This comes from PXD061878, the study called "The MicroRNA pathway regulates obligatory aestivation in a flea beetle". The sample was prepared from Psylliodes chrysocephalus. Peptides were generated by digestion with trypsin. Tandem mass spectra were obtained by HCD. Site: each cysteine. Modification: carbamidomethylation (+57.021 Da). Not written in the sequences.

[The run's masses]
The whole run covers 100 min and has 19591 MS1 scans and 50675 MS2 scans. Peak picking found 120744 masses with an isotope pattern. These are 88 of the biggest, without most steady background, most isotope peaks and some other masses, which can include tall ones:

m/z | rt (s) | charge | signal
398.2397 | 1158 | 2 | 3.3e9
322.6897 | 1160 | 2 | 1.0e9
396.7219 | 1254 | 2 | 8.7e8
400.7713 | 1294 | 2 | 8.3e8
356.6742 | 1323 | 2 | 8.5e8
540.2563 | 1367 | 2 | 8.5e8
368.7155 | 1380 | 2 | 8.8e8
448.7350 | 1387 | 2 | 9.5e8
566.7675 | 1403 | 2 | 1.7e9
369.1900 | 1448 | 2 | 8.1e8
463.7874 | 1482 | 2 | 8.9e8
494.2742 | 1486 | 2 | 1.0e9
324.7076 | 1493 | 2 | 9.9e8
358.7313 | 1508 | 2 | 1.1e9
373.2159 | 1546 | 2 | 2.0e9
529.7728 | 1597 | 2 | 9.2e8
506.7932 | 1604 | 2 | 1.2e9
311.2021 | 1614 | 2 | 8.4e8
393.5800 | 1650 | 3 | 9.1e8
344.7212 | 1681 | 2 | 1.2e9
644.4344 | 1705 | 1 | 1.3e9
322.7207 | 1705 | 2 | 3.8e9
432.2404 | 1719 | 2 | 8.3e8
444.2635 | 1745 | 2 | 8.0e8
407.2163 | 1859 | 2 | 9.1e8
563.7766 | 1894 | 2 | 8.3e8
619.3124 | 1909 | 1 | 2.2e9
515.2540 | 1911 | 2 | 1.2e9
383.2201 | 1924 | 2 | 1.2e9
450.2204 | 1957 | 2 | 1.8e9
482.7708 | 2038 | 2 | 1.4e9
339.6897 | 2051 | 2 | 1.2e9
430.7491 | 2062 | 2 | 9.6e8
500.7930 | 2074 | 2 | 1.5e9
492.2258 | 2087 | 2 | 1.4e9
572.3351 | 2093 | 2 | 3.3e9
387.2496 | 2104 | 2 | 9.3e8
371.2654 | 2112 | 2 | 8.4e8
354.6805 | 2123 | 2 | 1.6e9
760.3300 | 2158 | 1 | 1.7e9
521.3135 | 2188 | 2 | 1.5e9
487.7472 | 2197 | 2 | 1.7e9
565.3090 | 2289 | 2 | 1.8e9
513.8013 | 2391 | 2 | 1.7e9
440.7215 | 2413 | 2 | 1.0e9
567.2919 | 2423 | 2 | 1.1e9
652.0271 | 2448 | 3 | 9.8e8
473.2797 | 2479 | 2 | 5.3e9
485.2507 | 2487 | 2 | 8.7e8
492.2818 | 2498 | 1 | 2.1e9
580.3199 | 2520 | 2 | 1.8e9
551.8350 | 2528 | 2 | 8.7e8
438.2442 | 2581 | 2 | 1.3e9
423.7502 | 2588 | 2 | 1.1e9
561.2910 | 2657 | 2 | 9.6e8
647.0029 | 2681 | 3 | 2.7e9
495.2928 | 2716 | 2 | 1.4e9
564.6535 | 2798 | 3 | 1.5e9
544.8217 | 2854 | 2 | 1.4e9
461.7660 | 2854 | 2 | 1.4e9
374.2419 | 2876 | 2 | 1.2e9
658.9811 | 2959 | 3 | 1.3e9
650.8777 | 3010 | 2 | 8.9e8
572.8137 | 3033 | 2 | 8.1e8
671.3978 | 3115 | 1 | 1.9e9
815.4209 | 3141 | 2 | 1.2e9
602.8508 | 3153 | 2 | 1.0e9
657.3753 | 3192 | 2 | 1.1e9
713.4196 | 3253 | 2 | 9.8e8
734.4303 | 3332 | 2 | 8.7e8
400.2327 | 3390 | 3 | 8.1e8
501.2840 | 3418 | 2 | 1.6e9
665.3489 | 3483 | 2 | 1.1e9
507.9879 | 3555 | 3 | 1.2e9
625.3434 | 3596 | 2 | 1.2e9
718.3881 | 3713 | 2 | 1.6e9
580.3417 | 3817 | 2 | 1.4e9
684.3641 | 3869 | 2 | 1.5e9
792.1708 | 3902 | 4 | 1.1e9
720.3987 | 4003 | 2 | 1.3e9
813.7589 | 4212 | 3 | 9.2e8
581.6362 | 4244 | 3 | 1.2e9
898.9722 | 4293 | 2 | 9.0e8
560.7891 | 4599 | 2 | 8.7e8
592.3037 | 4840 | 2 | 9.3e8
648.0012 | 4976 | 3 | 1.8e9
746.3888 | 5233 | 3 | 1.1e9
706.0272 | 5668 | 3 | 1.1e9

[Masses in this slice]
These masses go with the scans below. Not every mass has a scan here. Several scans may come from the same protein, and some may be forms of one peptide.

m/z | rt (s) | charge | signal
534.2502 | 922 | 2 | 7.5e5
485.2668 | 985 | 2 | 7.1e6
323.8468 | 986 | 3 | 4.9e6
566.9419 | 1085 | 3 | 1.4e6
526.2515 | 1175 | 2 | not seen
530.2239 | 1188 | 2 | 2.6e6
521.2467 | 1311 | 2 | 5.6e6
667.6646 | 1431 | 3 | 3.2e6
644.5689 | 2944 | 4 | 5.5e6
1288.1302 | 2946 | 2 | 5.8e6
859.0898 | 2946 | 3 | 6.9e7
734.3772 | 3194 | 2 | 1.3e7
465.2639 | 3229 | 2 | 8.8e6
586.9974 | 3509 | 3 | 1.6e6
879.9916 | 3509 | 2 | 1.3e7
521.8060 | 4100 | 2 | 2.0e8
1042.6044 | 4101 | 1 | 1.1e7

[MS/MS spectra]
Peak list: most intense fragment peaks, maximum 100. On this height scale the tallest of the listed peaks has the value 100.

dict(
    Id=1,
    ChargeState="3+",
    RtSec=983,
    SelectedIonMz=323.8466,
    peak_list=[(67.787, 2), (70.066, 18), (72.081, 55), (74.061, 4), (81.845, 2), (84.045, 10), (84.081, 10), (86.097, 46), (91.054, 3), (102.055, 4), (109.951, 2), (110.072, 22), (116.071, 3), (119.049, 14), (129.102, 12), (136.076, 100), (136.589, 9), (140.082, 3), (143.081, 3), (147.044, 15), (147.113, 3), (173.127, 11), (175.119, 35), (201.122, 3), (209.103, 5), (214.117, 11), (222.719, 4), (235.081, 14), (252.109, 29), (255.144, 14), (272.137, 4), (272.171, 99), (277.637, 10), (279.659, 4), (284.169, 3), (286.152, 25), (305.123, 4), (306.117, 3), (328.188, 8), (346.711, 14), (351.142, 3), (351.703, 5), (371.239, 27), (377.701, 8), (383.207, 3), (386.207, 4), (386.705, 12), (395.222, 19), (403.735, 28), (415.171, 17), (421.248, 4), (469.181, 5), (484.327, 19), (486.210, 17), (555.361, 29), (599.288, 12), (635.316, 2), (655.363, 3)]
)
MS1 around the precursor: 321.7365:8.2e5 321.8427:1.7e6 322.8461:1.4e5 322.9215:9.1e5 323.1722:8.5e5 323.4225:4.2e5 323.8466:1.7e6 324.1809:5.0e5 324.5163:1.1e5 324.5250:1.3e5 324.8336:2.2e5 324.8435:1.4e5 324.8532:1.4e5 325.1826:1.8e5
Possible peptides:
1. YNHAIVPR (0.99)
Source protein: non-specific serine/threonine protein kinase (PSYICH_LOCUS4557, A0A9P0CR31)
Fragment ions: imm(P) 70.066; imm(V) 72.081; imm(L/I) 86.097; imm(H) 110.072; imm(Y) 136.076; y(2)++ 136.589; y(1) 175.119; int(HA) 209.103; int(NH) 252.109; y(2)-NH3 255.144; y(2) 272.171; y(6)++ 346.711; y(3) 371.239; y(7)-NH3++ 395.222; y(7)++ 403.735; b(3) 415.171; b(4)-NH3 469.181; y(4) 484.327; b(4) 486.210; y(5) 555.361; b(5) 599.288

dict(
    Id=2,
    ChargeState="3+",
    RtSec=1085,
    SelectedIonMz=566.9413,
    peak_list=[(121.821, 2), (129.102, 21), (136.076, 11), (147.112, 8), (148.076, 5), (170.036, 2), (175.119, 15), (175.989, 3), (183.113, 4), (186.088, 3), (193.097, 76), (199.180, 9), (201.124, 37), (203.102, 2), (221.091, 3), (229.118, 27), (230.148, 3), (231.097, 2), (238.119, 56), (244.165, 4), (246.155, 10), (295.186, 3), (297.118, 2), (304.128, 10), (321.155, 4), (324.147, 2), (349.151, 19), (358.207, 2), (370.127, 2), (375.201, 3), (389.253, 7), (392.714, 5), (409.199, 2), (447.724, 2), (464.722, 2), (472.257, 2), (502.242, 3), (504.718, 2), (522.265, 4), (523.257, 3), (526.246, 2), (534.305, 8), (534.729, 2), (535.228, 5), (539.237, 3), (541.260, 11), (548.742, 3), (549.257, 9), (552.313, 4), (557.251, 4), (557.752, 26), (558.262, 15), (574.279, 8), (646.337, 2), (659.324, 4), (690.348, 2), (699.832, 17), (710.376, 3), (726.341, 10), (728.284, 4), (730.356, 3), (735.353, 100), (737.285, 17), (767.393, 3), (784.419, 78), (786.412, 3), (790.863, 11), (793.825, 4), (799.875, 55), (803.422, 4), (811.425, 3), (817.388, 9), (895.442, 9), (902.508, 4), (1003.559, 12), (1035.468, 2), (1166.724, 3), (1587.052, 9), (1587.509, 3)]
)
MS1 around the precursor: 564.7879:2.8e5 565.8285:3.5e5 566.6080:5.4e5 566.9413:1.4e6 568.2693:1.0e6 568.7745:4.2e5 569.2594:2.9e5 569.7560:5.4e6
Possible peptides:
1. VEASNRDDTGTYTIR at M+1 (0.99)
Source protein: non-specific serine/threonine protein kinase (PSYICH_LOCUS4557, A0A9P0CR31)
Fragment ions: imm(Y) 136.076; y(1) 175.119; a(2) 201.124; b(2) 229.118; y(3) 389.253; y(4)-H2O 534.305; y(4) 552.313; y(12)++ 699.832; y(6) 710.376; y(13)-H2O++ 726.341; y(13)++ 735.353; y(14)-H2O++ 790.863; y(14)++ 799.875; y(7) 811.425

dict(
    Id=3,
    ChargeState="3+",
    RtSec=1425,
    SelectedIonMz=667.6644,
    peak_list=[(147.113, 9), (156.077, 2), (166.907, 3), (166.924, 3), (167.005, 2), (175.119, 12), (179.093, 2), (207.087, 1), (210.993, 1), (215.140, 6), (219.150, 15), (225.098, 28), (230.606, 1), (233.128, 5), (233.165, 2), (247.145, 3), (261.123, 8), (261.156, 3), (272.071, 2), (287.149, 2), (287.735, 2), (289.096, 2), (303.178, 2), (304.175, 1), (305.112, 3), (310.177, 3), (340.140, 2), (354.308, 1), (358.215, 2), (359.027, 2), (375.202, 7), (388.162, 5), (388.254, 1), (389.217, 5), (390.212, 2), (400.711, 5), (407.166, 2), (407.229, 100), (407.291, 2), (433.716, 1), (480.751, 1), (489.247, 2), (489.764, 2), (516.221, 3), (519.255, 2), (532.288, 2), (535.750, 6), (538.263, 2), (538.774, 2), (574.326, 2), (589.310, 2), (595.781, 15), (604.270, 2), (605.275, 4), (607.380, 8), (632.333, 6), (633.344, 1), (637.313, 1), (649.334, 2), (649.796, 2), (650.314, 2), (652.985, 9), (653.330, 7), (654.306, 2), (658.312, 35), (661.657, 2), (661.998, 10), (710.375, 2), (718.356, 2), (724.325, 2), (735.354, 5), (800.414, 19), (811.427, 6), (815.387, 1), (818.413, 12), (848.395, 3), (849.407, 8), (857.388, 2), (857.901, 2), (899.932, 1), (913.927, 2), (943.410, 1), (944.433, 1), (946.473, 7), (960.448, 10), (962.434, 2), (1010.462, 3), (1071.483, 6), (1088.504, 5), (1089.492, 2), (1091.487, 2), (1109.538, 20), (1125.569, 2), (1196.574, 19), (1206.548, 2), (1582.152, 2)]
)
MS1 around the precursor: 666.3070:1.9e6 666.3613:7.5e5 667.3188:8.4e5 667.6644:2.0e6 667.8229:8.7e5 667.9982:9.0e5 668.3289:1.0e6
Possible peptides:
1. FRVEASNRDDTGTYTIR (0.90)
Source protein: non-specific serine/threonine protein kinase (PSYICH_LOCUS4557, A0A9P0CR31)
Fragment ions: y(1) 175.119; b(2)-NH3 287.149; b(2) 304.175; b(8)++ 480.751; b(4) 532.288; b(9)++ 538.263; b(10)++ 595.781; p-H2O+++ 661.657; p-NH3+++ 661.998; y(6) 710.375; y(13)++ 735.354; y(7) 811.427; b(15)-H2O++ 848.395; y(15)++ 849.407; b(15)++ 857.388; b(16)++ 913.927

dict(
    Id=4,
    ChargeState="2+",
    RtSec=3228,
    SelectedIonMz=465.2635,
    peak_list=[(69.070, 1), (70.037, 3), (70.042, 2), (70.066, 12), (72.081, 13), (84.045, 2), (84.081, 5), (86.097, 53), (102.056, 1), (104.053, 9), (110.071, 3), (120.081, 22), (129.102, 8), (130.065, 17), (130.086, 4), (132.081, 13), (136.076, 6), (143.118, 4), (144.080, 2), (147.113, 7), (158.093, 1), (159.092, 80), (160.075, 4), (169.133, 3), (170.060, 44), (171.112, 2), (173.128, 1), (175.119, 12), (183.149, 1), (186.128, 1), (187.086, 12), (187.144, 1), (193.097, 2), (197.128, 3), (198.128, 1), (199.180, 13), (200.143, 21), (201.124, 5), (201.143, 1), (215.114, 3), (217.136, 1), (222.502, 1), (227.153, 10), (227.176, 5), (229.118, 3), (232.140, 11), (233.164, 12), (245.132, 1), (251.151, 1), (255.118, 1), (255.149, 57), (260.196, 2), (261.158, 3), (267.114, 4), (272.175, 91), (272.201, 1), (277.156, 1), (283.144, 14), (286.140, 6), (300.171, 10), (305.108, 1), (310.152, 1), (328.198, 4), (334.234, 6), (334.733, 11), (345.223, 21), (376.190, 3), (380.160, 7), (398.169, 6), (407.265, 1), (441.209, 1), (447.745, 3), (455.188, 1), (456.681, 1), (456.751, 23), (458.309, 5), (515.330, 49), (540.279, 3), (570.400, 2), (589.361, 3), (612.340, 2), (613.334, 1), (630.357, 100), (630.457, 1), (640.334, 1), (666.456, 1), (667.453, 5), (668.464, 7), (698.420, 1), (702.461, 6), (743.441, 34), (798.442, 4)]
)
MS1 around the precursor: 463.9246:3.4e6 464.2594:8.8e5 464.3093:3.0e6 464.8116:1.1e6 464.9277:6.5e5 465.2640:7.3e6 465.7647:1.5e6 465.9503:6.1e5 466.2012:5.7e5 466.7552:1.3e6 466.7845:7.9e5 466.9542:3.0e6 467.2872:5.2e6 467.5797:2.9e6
Possible peptides:
1. WLDGIIGR (0.99)
Source protein: non-specific serine/threonine protein kinase (PSYICH_LOCUS4557, A0A9P0CR31)
Fragment ions: imm(L/I) 86.097; int(GI-CO) 143.118; y(1)-NH3 158.093; imm(W) 159.092; int(GI) 171.112; y(1) 175.119; int(II-CO) 199.180; int(LD-CO) 201.124; y(2)-NH3 215.114; int(II) 227.176; int(LD) 229.118; y(2) 232.140; a(2) 272.175; int(LDG) 286.140; b(2) 300.171; y(3)-NH3 328.198; y(3) 345.223; p-NH3++ 456.751; y(4) 458.309; y(5) 515.330; y(6)-NH3 613.334; y(6) 630.357; y(7) 743.441

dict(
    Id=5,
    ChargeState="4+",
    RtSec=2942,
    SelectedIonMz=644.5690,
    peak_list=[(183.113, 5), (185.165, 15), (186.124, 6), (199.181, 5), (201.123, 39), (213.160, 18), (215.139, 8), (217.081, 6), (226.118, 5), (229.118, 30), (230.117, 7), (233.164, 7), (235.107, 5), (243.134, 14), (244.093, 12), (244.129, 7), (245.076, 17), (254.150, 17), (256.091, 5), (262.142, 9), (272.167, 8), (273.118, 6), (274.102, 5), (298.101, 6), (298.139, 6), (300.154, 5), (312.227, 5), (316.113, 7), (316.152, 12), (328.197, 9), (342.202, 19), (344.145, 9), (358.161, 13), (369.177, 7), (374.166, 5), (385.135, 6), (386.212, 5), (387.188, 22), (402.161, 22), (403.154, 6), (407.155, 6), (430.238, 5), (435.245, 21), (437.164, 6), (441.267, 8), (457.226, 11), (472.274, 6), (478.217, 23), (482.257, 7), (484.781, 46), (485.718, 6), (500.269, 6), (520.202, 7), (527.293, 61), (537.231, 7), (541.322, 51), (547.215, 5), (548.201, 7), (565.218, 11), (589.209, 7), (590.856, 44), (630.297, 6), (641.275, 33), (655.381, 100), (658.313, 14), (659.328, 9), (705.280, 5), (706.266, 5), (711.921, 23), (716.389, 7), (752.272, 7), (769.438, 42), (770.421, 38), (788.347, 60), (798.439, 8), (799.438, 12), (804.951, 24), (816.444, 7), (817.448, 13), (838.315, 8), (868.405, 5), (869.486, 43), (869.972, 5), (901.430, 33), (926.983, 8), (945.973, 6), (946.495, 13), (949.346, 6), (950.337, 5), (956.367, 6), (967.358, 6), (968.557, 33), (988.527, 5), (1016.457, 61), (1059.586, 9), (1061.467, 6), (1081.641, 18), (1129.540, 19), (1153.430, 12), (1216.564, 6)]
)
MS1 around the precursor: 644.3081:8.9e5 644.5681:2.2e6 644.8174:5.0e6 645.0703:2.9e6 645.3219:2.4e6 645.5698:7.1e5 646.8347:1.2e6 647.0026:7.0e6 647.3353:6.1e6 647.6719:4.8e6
Possible peptides:
1. ASNEYGTDEADIEVIVVDKPGTPR (0.99)
Source protein: non-specific serine/threonine protein kinase (PSYICH_LOCUS4557, A0A9P0CR31)
Fragment ions: int(VI-CO) 185.165; int(DI-CO) 201.123; int(VI) 213.160; int(IE-CO) 215.139; int(TD) 217.081; int(DI) 229.118; int(IE) 243.134; int(NE) 244.093; int(DK) 244.129; int(DE) 245.076; b(3)-NH3 256.091; y(2) 272.167; b(3) 273.118; int(GTD) 274.102; int(DEA-H2O) 298.101; int(ADI) 300.154; int(VIV) 312.227; int(DEA) 316.113; y(6)++ 328.197; int(IEV) 342.202; int(DIE) 358.161; a(4) 374.166; b(4)-NH3 385.135; b(4) 402.161; int(NEY) 407.155; y(4) 430.238; y(8)++ 435.245; int(YGTD) 437.164; int(EVIV) 441.267; int(DIEV) 457.226; y(9)++ 484.781; y(5) 527.293; a(5) 537.231; y(10)++ 541.322; b(5)-H2O 547.215; b(5)-NH3 548.201; b(5) 565.218; y(11)++ 590.856; y(6) 655.381; b(7)-H2O 705.280; b(7)-NH3 706.266; y(13)++ 711.921; y(14)++ 769.438; y(7) 770.421; y(15)++ 804.951; b(8) 838.315; y(8) 869.486; y(17)++ 926.983; b(9)-H2O 949.346; b(9)-NH3 950.337; b(9) 967.358; y(9) 968.557; b(19)-NH3++ 1016.457; y(10) 1081.641; b(11) 1153.430

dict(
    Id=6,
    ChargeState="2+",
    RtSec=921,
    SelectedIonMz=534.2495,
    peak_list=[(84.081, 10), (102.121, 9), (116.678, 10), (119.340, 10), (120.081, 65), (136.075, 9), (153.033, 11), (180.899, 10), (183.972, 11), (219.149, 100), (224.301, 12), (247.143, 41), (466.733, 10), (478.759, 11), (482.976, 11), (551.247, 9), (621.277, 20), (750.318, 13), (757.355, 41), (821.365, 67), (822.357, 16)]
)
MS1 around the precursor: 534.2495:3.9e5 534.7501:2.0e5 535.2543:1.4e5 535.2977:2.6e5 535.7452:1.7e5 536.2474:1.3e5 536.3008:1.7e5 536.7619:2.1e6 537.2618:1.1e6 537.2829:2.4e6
Possible peptides:
1. VFAENM[Oxidation]QGR (0.90)
Source protein: non-specific serine/threonine protein kinase (PSYICH_LOCUS4557, A0A9P0CR31)
Fragment ions: imm(F) 120.081; a(2) 219.149; b(2) 247.143; y(5) 621.277; y(6) 750.318; y(7)-CH4SO 757.355; y(7) 821.365

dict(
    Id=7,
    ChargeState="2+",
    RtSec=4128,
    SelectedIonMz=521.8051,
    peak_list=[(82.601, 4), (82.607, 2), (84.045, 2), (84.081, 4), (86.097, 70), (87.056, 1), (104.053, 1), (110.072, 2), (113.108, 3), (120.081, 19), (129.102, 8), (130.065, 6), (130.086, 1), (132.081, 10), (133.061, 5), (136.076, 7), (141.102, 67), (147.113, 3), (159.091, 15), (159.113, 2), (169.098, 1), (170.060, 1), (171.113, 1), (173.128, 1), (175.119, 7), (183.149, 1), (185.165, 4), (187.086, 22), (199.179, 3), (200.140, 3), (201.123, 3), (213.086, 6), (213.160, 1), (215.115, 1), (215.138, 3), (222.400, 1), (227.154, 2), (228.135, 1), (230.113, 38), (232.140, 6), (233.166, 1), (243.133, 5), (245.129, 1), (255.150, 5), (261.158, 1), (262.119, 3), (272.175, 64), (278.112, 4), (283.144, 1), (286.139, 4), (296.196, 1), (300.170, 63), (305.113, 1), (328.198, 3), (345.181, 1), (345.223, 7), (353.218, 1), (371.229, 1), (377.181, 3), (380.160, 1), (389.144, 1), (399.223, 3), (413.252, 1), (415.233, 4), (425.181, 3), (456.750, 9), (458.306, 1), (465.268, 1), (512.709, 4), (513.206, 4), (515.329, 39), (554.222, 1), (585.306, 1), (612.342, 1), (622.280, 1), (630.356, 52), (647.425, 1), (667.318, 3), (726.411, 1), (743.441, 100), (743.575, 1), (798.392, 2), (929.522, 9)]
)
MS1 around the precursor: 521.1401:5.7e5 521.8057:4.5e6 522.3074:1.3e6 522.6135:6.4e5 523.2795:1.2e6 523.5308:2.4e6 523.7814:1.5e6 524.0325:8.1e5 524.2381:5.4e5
Compared with scan 4, the neutral mass is about 113.08 Da heavier. The peaks in common include that scan's y(1), y(2), y(3), y(4), y(5), y(6) and y(7). Shifted by that mass: scan 4's b(2) to 413.252 (b(3) here).
Possible peptides:
1. LWLDGIIGR (0.99)
Source protein: non-specific serine/threonine protein kinase (PSYICH_LOCUS4557, A0A9P0CR31)
Fragment ions: imm(L/I) 86.097; imm(W) 159.091; int(GI) 171.113; y(1) 175.119; y(2)-NH3 215.115; y(2) 232.140; a(2) 272.175; int(LDG) 286.139; b(2) 300.170; y(3)-NH3 328.198; y(3) 345.223; int(LDGI) 399.223; b(3) 413.252; y(8)-NH3++ 456.750; y(4) 458.306; y(8)++ 465.268; y(5) 515.329; b(5) 585.306; y(6)-H2O 612.342; y(6) 630.356; y(7)-NH3 726.411; y(7) 743.441; y(8) 929.522

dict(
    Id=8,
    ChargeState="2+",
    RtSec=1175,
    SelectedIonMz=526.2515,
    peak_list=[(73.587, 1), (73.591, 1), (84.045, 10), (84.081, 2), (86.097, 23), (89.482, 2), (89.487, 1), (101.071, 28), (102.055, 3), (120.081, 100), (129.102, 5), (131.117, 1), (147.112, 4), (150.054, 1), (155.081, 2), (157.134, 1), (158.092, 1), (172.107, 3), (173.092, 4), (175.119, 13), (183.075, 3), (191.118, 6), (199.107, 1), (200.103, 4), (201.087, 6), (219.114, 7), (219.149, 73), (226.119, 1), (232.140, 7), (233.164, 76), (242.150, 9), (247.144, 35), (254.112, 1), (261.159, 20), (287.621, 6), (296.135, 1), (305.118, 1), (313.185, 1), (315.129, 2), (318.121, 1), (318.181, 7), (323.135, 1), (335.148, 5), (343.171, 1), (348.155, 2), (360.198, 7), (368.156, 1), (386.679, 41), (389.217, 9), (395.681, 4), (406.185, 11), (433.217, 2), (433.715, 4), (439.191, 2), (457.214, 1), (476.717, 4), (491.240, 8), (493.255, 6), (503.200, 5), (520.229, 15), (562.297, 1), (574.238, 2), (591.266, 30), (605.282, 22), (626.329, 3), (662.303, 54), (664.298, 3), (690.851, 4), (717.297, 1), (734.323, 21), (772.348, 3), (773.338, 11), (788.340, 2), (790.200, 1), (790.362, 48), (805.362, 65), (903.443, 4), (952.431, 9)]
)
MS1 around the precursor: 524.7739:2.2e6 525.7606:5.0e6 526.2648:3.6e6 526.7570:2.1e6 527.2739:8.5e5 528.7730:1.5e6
Relative to scan 6, the neutral mass is about 16.00 Da lighter. The peaks in common include scan 6's b(2). Moved by the same mass: scan 6's y(5) to 605.282, y(6) to 734.323, y(7) to 805.362.
Possible peptides:
1. VFAENMQGR (0.99)
Source protein: non-specific serine/threonine protein kinase (PSYICH_LOCUS4557, A0A9P0CR31)
Fragment ions: imm(E-H2O) 84.045; imm(Q) 101.071; imm(E) 102.055; imm(F) 120.081; y(1)-NH3 158.092; int(AE-CO) 173.092; y(1) 175.119; int(AE-H2O) 183.075; int(FA-CO) 191.118; int(AE) 201.087; int(FA) 219.114; a(2) 219.149; y(2) 232.140; b(2) 247.144; int(AEN) 315.129; b(3) 318.181; y(3)-NH3 343.171; int(FAE) 348.155; y(3) 360.198; y(8)++ 476.717; y(4) 491.240; y(5) 605.282; y(6)-NH3 717.297; y(6) 734.323; y(7)-NH3 788.340; y(7) 805.362; y(8) 952.431
Probably mixed in: FLQAANACR, 2+, precursor 525.76. Ions: b(2) 261.159; y(2) 335.148; b(3) 389.217; y(3) 406.185; y(4) 520.229; y(5) 591.266; y(6) 662.303; y(7) 790.362; y(8) 903.443

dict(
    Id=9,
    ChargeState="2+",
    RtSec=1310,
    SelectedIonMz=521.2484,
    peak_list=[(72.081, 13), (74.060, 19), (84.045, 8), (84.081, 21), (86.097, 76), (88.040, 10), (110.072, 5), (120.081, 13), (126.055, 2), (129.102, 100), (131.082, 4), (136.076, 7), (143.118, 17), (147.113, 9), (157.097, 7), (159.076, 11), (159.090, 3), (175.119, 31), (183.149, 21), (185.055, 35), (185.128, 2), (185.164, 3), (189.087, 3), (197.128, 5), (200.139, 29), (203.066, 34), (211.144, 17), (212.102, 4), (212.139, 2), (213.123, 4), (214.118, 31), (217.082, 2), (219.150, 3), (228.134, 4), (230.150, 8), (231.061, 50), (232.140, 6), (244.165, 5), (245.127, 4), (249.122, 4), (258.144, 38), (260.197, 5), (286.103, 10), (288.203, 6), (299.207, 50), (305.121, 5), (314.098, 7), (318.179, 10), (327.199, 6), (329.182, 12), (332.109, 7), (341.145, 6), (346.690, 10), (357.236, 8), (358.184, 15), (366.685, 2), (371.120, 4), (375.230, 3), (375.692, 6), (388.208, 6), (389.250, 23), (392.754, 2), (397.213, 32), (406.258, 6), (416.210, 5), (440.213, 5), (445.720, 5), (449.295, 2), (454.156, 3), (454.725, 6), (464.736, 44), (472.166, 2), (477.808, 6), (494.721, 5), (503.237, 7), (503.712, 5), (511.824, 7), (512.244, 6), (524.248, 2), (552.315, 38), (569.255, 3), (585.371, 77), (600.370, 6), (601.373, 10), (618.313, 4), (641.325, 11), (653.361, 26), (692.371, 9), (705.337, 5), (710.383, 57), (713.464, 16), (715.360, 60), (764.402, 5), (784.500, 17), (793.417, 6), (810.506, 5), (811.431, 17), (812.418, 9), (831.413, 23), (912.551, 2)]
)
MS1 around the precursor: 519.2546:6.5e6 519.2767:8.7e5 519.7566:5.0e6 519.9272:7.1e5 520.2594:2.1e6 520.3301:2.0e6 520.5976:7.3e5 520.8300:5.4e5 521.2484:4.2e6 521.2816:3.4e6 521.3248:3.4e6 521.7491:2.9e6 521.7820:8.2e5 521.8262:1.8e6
Relative to scan 3, this peptide measures about 959.49 Da lighter. Shared peaks include that scan's y(1), y(6) and y(7).
Possible peptides:
1. DDTGTYTIR (0.99)
Source protein: non-specific serine/threonine protein kinase (PSYICH_LOCUS4557, A0A9P0CR31)
Fragment ions: imm(T) 74.060; imm(L/I) 86.097; a(1) 88.040; imm(Y) 136.076; y(1) 175.119; a(2) 203.066; b(2) 231.061; y(2) 288.203; b(3)-H2O 314.098; y(5)-H2O++ 318.179; b(3) 332.109; y(6)-H2O++ 346.690; b(4)-H2O 371.120; y(3) 389.250; y(7)-H2O++ 397.213; y(8)-H2O++ 454.725; b(5)-H2O 472.166; p-H2O++ 512.244; y(4) 552.315; y(5) 653.361; y(6)-H2O 692.371; y(6) 710.383; y(7)-H2O 793.417; y(7) 811.431
Probably mixed in: SGLAKPLLSR, 2+, precursor 521.32. Ions: b(3) 258.144; b(4) 329.182; y(5) 585.371; y(6) 713.464; y(7) 784.500

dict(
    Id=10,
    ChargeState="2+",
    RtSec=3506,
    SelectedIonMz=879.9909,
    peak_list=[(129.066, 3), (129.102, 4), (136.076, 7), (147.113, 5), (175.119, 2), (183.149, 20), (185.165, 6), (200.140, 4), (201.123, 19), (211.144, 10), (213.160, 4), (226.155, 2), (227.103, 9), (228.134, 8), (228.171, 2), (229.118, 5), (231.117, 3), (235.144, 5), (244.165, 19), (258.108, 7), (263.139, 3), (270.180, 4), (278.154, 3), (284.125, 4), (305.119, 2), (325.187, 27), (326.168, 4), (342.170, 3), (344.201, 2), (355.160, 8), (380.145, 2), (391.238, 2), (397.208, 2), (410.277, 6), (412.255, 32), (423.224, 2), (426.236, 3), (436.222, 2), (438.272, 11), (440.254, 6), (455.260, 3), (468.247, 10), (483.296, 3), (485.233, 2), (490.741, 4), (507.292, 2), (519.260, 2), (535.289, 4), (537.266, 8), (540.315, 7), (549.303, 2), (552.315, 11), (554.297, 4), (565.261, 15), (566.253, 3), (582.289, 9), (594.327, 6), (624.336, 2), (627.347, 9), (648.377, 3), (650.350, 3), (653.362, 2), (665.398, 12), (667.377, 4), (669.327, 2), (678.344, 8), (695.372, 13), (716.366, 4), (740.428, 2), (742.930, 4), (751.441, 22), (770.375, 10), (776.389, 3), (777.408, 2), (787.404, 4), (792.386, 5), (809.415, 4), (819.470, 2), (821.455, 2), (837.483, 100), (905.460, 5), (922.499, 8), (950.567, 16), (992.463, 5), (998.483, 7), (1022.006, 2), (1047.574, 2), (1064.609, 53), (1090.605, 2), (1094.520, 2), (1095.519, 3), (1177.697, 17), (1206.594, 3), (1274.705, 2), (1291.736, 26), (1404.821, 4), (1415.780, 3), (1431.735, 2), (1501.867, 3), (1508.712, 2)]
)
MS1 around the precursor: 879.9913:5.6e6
Possible peptides:
1. AGEPININIPLSGAPAPK (0.99)
Source protein: non-specific serine/threonine protein kinase (PSYICH_LOCUS4557, A0A9P0CR31)
Fragment ions: b(2) 129.066; y(1)-H2O 129.102; y(1) 147.113; int(PI-CO) 183.149; int(IN-CO) 200.140; int(LS) 201.123; int(PI) 211.144; y(2)-H2O 226.155; int(EP) 227.103; int(IN) 228.134; y(2) 244.165; b(3) 258.108; int(GEP) 284.125; int(PIN) 325.187; b(4) 355.160; int(GEPI) 397.208; y(4) 412.255; int(PLSGA) 426.236; int(PINI) 438.272; int(ININ) 455.260; b(5) 468.247; y(5) 483.296; y(6) 540.315; int(PININ) 552.315; a(6) 554.297; b(6)-NH3 565.261; b(6) 582.289; y(7) 627.347; int(PININI) 665.398; a(7) 667.377; b(7)-NH3 678.344; b(7) 695.372; y(8) 740.428; y(15)-NH3++ 742.930; y(15)++ 751.441; b(8)-NH3 792.386; b(8) 809.415; y(9)-H2O 819.470; y(9) 837.483; b(9) 922.499; y(10) 950.567; y(11)-NH3 1047.574; y(11) 1064.609; y(12) 1177.697; y(13)-NH3 1274.705; y(13) 1291.736; y(14) 1404.821; y(15) 1501.867

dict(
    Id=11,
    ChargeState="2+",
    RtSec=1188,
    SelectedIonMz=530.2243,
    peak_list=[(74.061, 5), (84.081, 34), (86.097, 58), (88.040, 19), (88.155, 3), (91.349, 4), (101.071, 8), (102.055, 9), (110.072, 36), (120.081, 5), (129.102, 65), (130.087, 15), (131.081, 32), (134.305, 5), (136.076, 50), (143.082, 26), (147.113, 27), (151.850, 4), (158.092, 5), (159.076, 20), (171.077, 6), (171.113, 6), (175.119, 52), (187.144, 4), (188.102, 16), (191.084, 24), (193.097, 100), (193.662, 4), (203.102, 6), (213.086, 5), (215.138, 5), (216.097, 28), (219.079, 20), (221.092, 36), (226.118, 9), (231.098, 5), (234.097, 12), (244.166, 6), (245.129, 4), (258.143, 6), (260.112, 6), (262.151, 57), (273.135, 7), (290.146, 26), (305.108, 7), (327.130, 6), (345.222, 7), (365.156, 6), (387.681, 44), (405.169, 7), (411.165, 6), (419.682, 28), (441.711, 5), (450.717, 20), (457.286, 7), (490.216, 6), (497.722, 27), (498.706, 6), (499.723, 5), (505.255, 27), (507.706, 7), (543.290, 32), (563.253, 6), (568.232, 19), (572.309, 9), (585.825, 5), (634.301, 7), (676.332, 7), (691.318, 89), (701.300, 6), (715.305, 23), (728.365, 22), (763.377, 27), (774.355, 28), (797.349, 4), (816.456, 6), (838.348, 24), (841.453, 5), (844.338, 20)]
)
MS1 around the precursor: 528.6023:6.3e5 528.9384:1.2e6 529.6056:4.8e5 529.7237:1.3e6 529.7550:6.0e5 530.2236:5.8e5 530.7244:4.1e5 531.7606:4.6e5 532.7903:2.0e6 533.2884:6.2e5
Possible peptides:
1. NTEFYDDR (0.99)
Source protein: non-specific serine/threonine protein kinase (PSYICH_LOCUS4557, A0A9P0CR31)
Fragment ions: imm(T) 74.061; imm(D) 88.040; imm(E) 102.055; imm(F) 120.081; imm(Y) 136.076; y(1)-NH3 158.092; y(1) 175.119; a(2) 188.102; b(2) 216.097; y(2) 290.146; b(3)-H2O 327.130; y(3) 405.169; y(4) 568.232; y(5) 715.305; y(6) 844.338

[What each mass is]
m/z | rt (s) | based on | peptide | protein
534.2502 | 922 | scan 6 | VFAENM[Oxidation]QGR | non-specific serine/threonine protein kinase (A0A9P0CR31)
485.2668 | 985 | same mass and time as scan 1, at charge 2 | YNHAIVPR | non-specific serine/threonine protein kinase (A0A9P0CR31)
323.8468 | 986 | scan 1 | YNHAIVPR | non-specific serine/threonine protein kinase (A0A9P0CR31)
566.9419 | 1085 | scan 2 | VEASNRDDTGTYTIR at M+1 | non-specific serine/threonine protein kinase (A0A9P0CR31)
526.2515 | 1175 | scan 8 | VFAENMQGR | non-specific serine/threonine protein kinase (A0A9P0CR31)
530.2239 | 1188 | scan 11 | NTEFYDDR | non-specific serine/threonine protein kinase (A0A9P0CR31)
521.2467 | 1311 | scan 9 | DDTGTYTIR | non-specific serine/threonine protein kinase (A0A9P0CR31)
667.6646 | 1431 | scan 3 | FRVEASNRDDTGTYTIR | non-specific serine/threonine protein kinase (A0A9P0CR31)
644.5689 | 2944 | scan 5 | ASNEYGTDEADIEVIVVDKPGTPR | non-specific serine/threonine protein kinase (A0A9P0CR31)
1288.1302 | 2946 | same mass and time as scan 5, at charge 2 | ASNEYGTDEADIEVIVVDKPGTPR | non-specific serine/threonine protein kinase (A0A9P0CR31)
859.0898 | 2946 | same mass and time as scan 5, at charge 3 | ASNEYGTDEADIEVIVVDKPGTPR | non-specific serine/threonine protein kinase (A0A9P0CR31)
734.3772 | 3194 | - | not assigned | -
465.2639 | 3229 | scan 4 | WLDGIIGR | non-specific serine/threonine protein kinase (A0A9P0CR31)
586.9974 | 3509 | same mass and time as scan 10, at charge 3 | AGEPININIPLSGAPAPK | non-specific serine/threonine protein kinase (A0A9P0CR31)
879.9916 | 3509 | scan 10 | AGEPININIPLSGAPAPK | non-specific serine/threonine protein kinase (A0A9P0CR31)
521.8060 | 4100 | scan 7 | LWLDGIIGR | non-specific serine/threonine protein kinase (A0A9P0CR31)
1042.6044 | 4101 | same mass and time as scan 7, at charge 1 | LWLDGIIGR | non-specific serine/threonine protein kinase (A0A9P0CR31)

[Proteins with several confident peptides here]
- Scans 1, 2, 3, 4, 5, 6, 7, 8, 9, 10 and 11: 10 peptides of non-specific serine/threonine protein kinase (PSYICH_LOCUS4557, A0A9P0CR31). These scans cover residues 5974-5981, 5992-6000, 6075-6082, 6122-6130, 6136-6153 and 6180-6220 of its 8904 residues.